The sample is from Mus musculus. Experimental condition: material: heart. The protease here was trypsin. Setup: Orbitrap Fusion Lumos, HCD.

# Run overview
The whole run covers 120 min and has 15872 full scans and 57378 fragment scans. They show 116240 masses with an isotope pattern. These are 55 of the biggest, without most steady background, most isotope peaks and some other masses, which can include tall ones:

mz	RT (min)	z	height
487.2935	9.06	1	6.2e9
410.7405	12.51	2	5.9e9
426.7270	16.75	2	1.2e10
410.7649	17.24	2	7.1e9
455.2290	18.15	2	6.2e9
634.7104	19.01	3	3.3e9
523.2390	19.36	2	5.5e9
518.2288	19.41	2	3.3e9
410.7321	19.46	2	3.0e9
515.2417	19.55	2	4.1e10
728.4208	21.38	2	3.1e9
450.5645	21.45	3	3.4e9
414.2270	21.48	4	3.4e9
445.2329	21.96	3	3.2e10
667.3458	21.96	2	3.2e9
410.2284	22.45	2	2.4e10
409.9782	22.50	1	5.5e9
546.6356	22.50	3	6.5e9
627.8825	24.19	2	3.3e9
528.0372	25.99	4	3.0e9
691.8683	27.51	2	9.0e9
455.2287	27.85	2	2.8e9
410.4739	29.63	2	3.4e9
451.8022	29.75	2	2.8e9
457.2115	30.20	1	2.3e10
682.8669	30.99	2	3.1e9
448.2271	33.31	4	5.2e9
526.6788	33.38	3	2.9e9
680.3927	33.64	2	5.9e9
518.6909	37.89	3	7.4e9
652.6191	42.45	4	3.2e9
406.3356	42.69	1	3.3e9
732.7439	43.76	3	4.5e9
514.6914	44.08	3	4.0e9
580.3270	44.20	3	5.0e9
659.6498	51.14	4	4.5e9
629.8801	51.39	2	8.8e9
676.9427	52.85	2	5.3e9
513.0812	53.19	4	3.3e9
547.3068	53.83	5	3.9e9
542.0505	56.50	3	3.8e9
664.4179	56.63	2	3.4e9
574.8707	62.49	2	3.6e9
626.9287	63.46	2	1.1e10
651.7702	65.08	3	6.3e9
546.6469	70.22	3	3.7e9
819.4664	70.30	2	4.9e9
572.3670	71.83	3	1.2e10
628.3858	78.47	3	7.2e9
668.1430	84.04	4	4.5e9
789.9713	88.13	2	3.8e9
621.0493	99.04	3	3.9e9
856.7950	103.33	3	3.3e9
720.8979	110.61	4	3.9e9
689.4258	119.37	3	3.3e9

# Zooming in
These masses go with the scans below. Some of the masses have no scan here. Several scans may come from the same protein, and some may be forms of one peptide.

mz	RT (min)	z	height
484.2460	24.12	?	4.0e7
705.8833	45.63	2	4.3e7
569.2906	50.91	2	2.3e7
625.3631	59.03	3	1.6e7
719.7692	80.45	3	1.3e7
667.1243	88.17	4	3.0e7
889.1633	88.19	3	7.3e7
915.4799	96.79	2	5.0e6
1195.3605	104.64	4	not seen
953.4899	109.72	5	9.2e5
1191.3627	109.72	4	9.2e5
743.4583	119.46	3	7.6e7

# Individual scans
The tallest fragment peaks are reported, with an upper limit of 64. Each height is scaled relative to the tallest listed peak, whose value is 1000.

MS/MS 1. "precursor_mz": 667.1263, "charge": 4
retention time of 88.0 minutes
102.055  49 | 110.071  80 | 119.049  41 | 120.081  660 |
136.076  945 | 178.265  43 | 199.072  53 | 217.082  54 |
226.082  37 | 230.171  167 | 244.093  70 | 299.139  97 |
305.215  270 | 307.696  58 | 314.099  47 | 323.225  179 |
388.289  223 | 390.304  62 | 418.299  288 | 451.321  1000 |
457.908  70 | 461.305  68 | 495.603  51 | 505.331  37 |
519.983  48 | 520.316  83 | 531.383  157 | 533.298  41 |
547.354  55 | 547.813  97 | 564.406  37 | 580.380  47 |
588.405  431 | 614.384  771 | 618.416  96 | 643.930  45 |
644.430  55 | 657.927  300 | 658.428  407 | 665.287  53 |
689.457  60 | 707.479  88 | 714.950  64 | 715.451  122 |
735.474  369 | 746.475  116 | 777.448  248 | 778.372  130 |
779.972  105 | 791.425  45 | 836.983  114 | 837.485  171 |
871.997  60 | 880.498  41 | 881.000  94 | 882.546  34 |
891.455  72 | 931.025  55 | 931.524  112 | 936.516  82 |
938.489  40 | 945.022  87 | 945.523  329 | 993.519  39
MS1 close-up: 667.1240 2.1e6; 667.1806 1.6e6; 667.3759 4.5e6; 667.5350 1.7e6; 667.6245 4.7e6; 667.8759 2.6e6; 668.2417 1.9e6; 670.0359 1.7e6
Putative peptide: [TMTpro]-LLGFFK[TMTpro]NEDSEYYK[TMTpro]
Reliability: secure
Ions assigned:
y1: 451.321
y2: 614.384
y2++: 307.696
y3: 777.448
y5: 993.519
b1: 418.299
b2: 531.383
b3: 588.405
b4: 735.474
b5: 882.546
b6++: 657.927
b7++: 714.950
b9++: 836.983
b10++: 880.498
b11++: 945.022
a1: 390.304
a4: 707.479
internal-SE-H2O: 199.072
internal-SE: 217.082
internal-NE-H2O: 226.082
internal-NE: 244.093
internal-K[TMTpro]N: 547.354
internal-FK[TMTpro]: 580.380
internal-K[TMTpro]NED: 791.425
immonium E: 102.055
immonium F: 120.081
immonium Y: 136.076
intact tag: 305.215
b6++ M+1: 658.428
b9++ M+1: 837.485

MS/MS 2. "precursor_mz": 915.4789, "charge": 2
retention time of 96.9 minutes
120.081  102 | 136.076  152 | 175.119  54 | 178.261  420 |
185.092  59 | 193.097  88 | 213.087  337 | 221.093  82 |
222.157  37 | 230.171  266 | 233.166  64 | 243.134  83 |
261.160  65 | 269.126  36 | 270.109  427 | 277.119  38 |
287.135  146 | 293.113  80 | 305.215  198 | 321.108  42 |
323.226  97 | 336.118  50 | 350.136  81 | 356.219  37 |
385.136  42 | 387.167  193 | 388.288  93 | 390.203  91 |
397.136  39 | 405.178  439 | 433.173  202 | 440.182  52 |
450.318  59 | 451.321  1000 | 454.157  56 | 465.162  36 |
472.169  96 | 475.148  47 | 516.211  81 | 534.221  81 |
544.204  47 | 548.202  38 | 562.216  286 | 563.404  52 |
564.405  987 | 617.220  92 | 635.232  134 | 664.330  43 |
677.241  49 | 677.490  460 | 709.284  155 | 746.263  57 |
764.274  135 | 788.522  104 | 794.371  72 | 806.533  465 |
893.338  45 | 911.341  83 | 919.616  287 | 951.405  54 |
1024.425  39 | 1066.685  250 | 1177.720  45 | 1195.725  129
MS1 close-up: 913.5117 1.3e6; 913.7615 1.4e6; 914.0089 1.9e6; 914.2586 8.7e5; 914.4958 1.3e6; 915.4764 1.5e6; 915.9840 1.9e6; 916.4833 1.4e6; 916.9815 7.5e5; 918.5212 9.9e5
Putative peptide: SDPDGYEFLEILK[TMTpro]
Reliability: secure
Ions assigned:
y1: 451.321
y2: 564.405
y3: 677.490
y4: 806.533
y5: 919.616
y6: 1066.685
y7: 1195.725
b5: 472.169
b6: 635.232
b7: 764.274
b8: 911.341
b9: 1024.425
y4-H2O: 788.522
y7-H2O: 1177.720
b4-H2O: 397.136
b5-H2O: 454.157
b6-H2O: 617.220
b7-H2O: 746.263
b8-H2O: 893.338
internal-DP-CO: 185.092
internal-GY-CO: 193.097
internal-DP: 213.087
internal-GY: 221.093
internal-FL-CO: 233.166
internal-LE: 243.134
internal-FL: 261.160
internal-PDG: 270.109
internal-EF: 277.119
internal-YE: 293.113
internal-DGY: 336.118
internal-GYE: 350.136
internal-LEI: 356.219
internal-DPDG: 385.136
internal-EFL: 390.203
internal-PDGY: 433.173
internal-YEF: 440.182
internal-DGYE: 465.162
internal-PDGYE: 562.216
internal-PDGYEF: 709.284
immonium F: 120.081
immonium Y: 136.076
intact tag: 305.215

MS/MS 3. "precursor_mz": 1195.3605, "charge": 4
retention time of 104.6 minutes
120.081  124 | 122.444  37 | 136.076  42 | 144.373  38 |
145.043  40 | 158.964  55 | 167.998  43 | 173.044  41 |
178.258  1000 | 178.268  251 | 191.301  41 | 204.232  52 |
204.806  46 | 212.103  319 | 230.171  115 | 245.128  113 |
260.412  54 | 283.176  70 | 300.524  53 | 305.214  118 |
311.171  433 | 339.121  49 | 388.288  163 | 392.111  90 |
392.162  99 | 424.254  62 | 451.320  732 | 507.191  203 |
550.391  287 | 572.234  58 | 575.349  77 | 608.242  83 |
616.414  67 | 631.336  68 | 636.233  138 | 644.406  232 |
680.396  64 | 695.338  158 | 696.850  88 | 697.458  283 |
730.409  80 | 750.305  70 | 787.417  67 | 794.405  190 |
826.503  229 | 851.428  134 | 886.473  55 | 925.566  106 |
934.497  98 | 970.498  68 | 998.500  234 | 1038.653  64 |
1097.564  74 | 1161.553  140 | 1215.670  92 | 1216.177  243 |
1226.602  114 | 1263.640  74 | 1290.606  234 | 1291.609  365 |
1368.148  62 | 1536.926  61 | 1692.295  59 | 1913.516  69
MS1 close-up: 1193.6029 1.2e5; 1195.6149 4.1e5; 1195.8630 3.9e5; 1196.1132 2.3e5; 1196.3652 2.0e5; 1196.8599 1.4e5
Putative peptide: [TMTpro]-M[Oxidation]NEVGFYEPFM[Oxidation]DEPNVIPNK[TMTpro]PYTEEELVEFVK[TMTpro]
Reliability: probable
Ions assigned:
y1: 451.320
y2: 550.391
y3: 697.458
y4: 826.503
y5: 925.566
y6: 1038.653
y15++: 1215.670
b3: 695.338
b4: 794.405
b5: 851.428
b6: 998.500
b7: 1161.553
b8: 1290.606
y7-H2O++: 575.349
b3-CH4SO: 631.336
b4-CH4SO: 730.409
b6-CH4SO: 934.497
b7-CH4SO: 1097.564
b8-CH4SO: 1226.602
a1: 424.254
a6: 970.498
internal-PNV: 311.171
internal-M[Oxidation]DE: 392.111
internal-PFM[Oxidation]: 392.162
internal-PFM[Oxidation]D: 507.191
internal-PFM[Oxidation]DE: 636.233
internal-PNK[TMTpro]: 644.406
immonium F: 120.081
immonium Y: 136.076
intact tag: 305.214
y15++ M+1: 1216.177
b8 M+1: 1291.609

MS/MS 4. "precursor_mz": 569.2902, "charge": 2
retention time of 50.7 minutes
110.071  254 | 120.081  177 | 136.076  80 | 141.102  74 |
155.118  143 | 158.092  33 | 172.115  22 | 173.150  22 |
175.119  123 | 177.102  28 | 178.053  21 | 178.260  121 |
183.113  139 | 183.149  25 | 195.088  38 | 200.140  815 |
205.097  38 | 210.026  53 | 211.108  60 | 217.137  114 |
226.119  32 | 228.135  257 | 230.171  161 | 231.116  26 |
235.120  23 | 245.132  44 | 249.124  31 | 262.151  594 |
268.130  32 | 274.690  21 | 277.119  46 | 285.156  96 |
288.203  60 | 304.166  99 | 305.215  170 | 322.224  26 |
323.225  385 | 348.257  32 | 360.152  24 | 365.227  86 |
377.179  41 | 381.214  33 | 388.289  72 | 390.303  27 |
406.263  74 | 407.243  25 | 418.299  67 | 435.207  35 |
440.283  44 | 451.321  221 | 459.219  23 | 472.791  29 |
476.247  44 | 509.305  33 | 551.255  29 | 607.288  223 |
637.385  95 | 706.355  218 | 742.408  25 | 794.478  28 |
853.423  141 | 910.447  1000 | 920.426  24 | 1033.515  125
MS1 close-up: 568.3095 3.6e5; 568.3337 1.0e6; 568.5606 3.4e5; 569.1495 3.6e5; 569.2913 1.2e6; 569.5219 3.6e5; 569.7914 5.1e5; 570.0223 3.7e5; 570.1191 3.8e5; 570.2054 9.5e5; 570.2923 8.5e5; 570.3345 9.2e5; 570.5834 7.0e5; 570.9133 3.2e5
Putative peptide: NIGFVMVDSR
Reliability: secure
Ions assigned:
y1: 175.119
y2: 262.151
y3: 377.179
y4: 476.247
y5: 607.288
y6: 706.355
y7: 853.423
y8: 910.447
b2: 228.135
b3: 285.156
y1-NH3: 158.092
y3-NH3: 360.152
y4-NH3: 459.219
b2-NH3: 211.108
b3-NH3: 268.130
a2: 200.140
internal-GF-CO: 177.102
internal-GF: 205.097
internal-VM: 231.116
internal-GFV: 304.166
internal-GFVM: 435.207
immonium F: 120.081

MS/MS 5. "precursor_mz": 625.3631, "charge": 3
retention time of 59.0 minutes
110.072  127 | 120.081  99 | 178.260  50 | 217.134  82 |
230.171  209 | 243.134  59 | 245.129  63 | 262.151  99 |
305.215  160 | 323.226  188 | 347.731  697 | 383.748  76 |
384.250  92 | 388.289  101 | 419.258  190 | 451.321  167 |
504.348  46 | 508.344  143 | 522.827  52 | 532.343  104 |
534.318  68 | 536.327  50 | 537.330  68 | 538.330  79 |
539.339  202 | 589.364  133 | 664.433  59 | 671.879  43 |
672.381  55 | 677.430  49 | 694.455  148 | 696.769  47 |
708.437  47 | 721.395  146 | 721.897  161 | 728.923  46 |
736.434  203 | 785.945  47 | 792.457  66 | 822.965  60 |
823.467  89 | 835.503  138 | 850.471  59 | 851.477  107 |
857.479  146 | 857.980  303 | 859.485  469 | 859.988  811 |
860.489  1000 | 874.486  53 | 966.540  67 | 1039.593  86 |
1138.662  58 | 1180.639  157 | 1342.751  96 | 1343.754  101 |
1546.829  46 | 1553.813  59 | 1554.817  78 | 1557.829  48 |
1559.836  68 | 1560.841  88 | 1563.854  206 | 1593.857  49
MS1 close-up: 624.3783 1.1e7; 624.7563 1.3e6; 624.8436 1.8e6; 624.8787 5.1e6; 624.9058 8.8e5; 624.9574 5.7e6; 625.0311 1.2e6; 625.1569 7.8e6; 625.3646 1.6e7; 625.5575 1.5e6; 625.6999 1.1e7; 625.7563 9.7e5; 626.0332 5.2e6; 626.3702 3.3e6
Putative peptide: [TMTpro]-NIGFVMVDSRK[TMTpro]
Reliability: probable
Ions assigned:
y1: 451.321
y3: 694.455
y3++: 347.731
y6: 1039.593
y7: 1138.662
y9: 1342.751
y9++: 671.879
b1: 419.258
b2: 532.343
b3: 589.364
b4: 736.434
b5: 835.503
b6: 966.540
b8: 1180.639
y3-NH3: 677.430
y4-NH3: 792.457
a2: 504.348
a4: 708.437
immonium F: 120.081
intact tag: 305.215
y9++ M+1: 672.381
y9 M+1: 1343.754

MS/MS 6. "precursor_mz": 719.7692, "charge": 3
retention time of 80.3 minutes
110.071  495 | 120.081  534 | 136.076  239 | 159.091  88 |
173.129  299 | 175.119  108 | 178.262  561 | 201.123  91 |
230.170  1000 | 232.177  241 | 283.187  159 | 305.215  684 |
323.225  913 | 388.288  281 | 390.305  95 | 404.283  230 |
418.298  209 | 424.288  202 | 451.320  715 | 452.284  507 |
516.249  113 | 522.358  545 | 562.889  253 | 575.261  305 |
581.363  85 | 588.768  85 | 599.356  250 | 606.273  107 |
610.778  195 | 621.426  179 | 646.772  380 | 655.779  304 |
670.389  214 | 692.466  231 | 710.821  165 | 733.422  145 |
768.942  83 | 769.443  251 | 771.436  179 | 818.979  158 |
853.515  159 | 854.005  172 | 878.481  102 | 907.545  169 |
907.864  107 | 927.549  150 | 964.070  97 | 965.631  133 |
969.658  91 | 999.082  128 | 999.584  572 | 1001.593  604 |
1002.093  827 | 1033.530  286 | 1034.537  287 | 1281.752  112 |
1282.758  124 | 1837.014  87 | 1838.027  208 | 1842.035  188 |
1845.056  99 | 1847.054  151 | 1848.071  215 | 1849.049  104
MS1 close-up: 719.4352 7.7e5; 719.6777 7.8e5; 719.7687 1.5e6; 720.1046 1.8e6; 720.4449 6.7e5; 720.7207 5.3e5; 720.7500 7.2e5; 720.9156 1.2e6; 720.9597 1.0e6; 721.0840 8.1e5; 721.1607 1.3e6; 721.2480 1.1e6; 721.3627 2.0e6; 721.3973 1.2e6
Putative peptide: [TMTpro]-FFATFDK[TMTpro]AVAK[TMTpro]
Reliability: secure
Ions assigned:
y1: 451.320
y2: 522.358
y3: 621.426
y4: 692.466
y5++: 562.889
y10++: 853.515
b1: 452.284
b2: 599.356
b3: 670.389
b4: 771.436
b6: 1033.530
b7++: 733.422
b8++: 768.942
b10++: 854.005
a1: 424.288
immonium F: 120.081
intact tag: 305.215
b6 M+1: 1034.537

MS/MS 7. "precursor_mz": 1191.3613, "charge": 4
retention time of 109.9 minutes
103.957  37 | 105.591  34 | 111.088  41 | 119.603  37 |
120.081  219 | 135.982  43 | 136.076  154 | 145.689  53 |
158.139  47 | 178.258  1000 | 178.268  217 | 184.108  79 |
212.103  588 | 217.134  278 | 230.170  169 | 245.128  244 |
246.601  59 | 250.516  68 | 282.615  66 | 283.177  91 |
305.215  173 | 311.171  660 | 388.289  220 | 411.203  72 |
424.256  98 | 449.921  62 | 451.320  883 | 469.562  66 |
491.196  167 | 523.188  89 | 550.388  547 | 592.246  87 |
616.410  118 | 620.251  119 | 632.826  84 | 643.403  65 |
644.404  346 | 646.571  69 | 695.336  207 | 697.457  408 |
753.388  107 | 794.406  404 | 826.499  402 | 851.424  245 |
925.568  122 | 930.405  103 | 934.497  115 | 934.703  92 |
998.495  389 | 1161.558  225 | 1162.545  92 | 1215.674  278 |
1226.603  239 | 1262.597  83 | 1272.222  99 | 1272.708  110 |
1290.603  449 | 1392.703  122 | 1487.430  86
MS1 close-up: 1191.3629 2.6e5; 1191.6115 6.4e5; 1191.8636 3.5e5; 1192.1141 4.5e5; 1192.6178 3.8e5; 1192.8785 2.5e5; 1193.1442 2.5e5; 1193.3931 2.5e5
Relative to scan 3, the neutral mass is about 16.00 Da lighter. Recurring here: that scan's b7, b8, y1, y2, y3, y4, y5 and y15++.
Putative peptide: [TMTpro]-M[Oxidation]NEVGFYEPFMDEPNVIPNK[TMTpro]PYTEEELVEFVK[TMTpro]
Reliability: probable
Ions assigned:
y1: 451.320
y2: 550.388
y3: 697.457
y4: 826.499
y5: 925.568
y15++: 1215.674
y16++: 1272.222
b3: 695.336
b4: 794.406
b5: 851.424
b6: 998.495
b7: 1161.558
b8: 1290.603
b6-CH4SO: 934.497
b8-CH4SO: 1226.603
a1: 424.256
a8: 1262.597
internal-PN-CO: 184.108
internal-PN: 212.103
internal-PF-CO: 217.134
internal-PF: 245.128
internal-PNV: 311.171
internal-PFMD: 491.196
internal-FMDE: 523.188
internal-PNK[TMTpro]: 644.404
immonium F: 120.081
immonium Y: 136.076
intact tag: 305.215

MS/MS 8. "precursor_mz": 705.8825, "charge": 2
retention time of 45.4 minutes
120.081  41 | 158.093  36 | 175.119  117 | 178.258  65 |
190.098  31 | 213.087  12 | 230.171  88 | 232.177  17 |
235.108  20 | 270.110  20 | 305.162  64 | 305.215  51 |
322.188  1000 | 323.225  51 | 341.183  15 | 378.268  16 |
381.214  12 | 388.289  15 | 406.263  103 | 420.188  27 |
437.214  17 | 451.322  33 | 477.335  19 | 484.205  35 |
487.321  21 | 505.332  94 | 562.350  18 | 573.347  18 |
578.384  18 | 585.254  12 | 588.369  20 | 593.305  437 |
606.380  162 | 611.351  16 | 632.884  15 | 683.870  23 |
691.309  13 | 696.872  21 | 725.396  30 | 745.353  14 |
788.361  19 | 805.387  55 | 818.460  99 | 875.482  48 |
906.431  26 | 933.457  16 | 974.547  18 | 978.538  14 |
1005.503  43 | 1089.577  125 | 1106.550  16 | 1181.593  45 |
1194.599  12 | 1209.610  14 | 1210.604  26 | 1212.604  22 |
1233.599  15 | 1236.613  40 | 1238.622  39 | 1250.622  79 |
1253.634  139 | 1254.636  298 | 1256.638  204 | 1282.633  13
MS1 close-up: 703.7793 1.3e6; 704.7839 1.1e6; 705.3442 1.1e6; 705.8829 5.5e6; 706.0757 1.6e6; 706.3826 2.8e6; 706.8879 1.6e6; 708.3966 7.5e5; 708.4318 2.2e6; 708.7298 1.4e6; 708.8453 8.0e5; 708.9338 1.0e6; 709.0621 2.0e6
Putative peptide: [TMTpro]-TVTPDGVDFR
Reliability: secure
Ions assigned:
y1: 175.119
y2: 322.188
y3: 437.214
y5: 593.305
y7: 805.387
y8: 906.431
y9: 1005.503
b1: 406.263
b2: 505.332
b3: 606.380
b5: 818.460
b6: 875.482
b7: 974.547
b8: 1089.577
y1-NH3: 158.093
y2-NH3: 305.162
y3-NH3: 420.188
y6-NH3: 691.309
y7-NH3: 788.361
b2-H2O: 487.321
b3-H2O: 588.369
a1: 378.268
a2: 477.335
a3: 578.384
prec-H2O++: 696.872
internal-PD: 213.087
internal-PDG: 270.110
internal-PDGVD: 484.205
immonium F: 120.081
intact tag: 305.215

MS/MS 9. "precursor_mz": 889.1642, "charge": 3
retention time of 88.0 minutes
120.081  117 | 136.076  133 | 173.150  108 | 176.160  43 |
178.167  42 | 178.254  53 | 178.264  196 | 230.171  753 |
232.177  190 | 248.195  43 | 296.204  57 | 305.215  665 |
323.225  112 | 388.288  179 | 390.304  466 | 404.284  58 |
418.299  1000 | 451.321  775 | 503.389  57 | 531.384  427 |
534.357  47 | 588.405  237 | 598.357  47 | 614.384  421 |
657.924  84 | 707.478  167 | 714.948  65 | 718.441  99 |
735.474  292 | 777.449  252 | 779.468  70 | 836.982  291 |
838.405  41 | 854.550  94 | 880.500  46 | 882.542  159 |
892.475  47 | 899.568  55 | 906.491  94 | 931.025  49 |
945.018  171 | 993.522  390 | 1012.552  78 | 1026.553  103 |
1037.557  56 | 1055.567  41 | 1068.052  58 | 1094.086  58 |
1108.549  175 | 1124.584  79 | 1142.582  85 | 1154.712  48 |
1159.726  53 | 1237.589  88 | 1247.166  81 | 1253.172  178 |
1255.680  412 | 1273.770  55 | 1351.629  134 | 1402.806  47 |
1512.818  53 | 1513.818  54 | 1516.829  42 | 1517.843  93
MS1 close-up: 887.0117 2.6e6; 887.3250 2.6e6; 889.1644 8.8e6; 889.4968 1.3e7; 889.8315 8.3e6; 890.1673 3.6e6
The same neutral mass as scan 1, at another charge and at about the same time. Recurring here: scan 1's b7++, b9++, b10++, b11++, y1, y2, y3 and y5.
Putative peptide: [TMTpro]-LLGFFK[TMTpro]NEDSEYYK[TMTpro]
Reliability: secure
Ions assigned:
y1: 451.321
y2: 614.384
y3: 777.449
y4: 906.491
y5: 993.522
y6: 1108.549
y7: 1237.589
y8: 1351.629
y9++: 892.475
y12++: 1068.052
y13++: 1124.584
b1: 418.299
b2: 531.384
b3: 588.405
b4: 735.474
b5: 882.542
b6++: 657.924
b7++: 714.948
b8++: 779.468
b9++: 836.982
b10++: 880.500
b11++: 945.018
b12++: 1026.553
a1: 390.304
a2: 503.389
a4: 707.478
a5: 854.550
immonium F: 120.081
immonium Y: 136.076
intact tag: 305.215

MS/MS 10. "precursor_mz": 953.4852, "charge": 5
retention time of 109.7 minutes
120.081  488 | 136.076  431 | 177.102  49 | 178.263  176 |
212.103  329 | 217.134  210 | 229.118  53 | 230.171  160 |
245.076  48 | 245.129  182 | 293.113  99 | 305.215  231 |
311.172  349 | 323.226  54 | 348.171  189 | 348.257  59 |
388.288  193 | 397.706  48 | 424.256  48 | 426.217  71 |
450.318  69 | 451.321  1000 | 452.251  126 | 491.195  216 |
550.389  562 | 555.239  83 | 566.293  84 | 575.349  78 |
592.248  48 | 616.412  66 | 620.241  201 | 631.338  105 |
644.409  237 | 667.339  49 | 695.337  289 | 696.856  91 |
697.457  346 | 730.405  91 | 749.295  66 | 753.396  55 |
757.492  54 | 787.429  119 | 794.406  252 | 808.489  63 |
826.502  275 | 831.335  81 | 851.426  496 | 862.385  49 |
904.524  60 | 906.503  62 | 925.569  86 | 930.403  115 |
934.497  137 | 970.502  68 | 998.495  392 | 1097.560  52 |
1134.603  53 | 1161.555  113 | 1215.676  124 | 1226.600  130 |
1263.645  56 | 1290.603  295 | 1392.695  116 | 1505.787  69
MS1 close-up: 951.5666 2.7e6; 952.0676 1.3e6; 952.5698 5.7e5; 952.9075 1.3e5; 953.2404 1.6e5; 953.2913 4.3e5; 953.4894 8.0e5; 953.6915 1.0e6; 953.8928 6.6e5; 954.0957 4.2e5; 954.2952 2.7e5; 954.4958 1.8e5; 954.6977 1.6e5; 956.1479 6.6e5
Against scan 7, the neutral mass is about 0.97 Da heavier. Shared peaks include that scan's b7, b8, y1, y2, y3, y4, y5 and y15++.
Putative peptide: [TMTpro]-M[Oxidation]NEVGFYEPFMDEPN[Deamidated]VIPNK[TMTpro]PYTEEELVEFVK[TMTpro]
Reliability: favoured
Not ruled out: [TMTpro]-M[Oxidation]NEVGFYEPFMDEPNVIPNK[TMTpro]PYTEEELVEFVK[TMTpro] at M+1 (outside chance)
Ions assigned (best match):
y1: 451.321
y2: 550.389
y3: 697.457
y4: 826.502
y5: 925.569
y15++: 1215.676
b1: 452.251
b2: 566.293
b3: 695.337
b4: 794.406
b5: 851.426
b6: 998.495
b7: 1161.555
b8: 1290.603
y4-H2O: 808.489
y7-H2O++: 575.349
b3-CH4SO: 631.338
b4-CH4SO: 730.405
b5-CH4SO: 787.429
b6-CH4SO: 934.497
b7-CH4SO: 1097.560
b8-CH4SO: 1226.600
a1: 424.256
a3: 667.339
a6: 970.502
internal-PN: 212.103
internal-PF-CO: 217.134
internal-EV: 229.118
internal-DE: 245.076
internal-PF: 245.129
internal-YE: 293.113
internal-PFMD: 491.195
internal-PFMDE: 620.241
internal-PNK[TMTpro]: 644.409
internal-PYTEEE: 749.295
internal-IPNK[TMTpro]: 757.492
internal-PNK[TMTpro]PY: 904.524
immonium F: 120.081
immonium Y: 136.076
intact tag: 305.215

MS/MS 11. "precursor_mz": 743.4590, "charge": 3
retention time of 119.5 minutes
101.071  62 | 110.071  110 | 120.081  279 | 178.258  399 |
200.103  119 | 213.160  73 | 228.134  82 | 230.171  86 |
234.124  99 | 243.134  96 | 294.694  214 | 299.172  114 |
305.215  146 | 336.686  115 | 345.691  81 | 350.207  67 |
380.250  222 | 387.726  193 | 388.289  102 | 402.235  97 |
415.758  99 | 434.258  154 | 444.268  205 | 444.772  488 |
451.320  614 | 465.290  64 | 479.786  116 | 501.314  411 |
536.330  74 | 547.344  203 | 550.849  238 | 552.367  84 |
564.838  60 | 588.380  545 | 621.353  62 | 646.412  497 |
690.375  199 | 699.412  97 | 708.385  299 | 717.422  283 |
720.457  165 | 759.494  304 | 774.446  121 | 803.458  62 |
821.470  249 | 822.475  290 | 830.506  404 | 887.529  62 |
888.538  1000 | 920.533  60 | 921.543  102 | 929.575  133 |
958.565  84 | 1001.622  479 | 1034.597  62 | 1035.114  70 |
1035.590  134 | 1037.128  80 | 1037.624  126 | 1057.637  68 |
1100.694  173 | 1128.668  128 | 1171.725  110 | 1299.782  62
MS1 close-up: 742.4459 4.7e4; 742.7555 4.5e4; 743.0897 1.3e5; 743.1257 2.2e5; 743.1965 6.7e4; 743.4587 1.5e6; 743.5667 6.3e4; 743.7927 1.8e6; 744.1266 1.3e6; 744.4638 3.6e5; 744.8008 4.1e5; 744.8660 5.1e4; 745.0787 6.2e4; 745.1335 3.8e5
Putative peptide: [TMTpro]-EIVLELVAQVLEHK[TMTpro]
Reliability: secure
Ions assigned:
y1: 451.320
y2: 588.380
y2++: 294.694
y3: 717.422
y4: 830.506
y4++: 415.758
y5: 929.575
y5++: 465.290
y6: 1057.637
y7: 1128.668
y7++: 564.838
b1: 434.258
b2: 547.344
b3: 646.412
b4: 759.494
b5: 888.538
b6: 1001.622
b7: 1100.694
b8: 1171.725
b9: 1299.782
y3-H2O: 699.412
y3-H2O++: 350.207
internal-AQ: 200.103
internal-IV: 213.160
internal-QV: 228.134
internal-LE: 243.134
internal-VAQ: 299.172
immonium Q: 101.071
immonium H: 110.071
intact tag: 305.215

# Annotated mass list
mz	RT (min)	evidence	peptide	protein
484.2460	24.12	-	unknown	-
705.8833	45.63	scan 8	[TMTpro]-TVTPDGVDFR	Cpt1b
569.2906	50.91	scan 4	NIGFVMVDSR	Casq2
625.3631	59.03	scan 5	[TMTpro]-NIGFVMVDSRK[TMTpro]	Casq2
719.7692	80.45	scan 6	[TMTpro]-FFATFDK[TMTpro]AVAK[TMTpro]	Casq2
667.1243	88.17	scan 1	[TMTpro]-LLGFFK[TMTpro]NEDSEYYK[TMTpro]	Casq2
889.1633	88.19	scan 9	[TMTpro]-LLGFFK[TMTpro]NEDSEYYK[TMTpro]	Casq2
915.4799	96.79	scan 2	SDPDGYEFLEILK[TMTpro]	Casq2
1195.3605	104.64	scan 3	[TMTpro]-M[Oxidation]NEVGFYEPFM[Oxidation]DEPNVIPNK[TMTpro]PYTEEELVEFVK[TMTpro]	Casq2
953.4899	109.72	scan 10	[TMTpro]-M[Oxidation]NEVGFYEPFMDEPN[Deamidated]VIPNK[TMTpro]PYTEEELVEFVK[TMTpro] (uncertain)	Casq2
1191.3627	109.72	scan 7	[TMTpro]-M[Oxidation]NEVGFYEPFMDEPNVIPNK[TMTpro]PYTEEELVEFVK[TMTpro]	Casq2
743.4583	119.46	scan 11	[TMTpro]-EIVLELVAQVLEHK[TMTpro]	Casq2

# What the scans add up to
- Scans 1, 2, 3, 4, 5, 6, 7, 9, 10 and 11: 7 peptides of Calsequestrin-2 (Casq2, O09161). These scans cover residues 74-98, 167-180, 195-205, 211-242 and 277-289 of its 415 residues.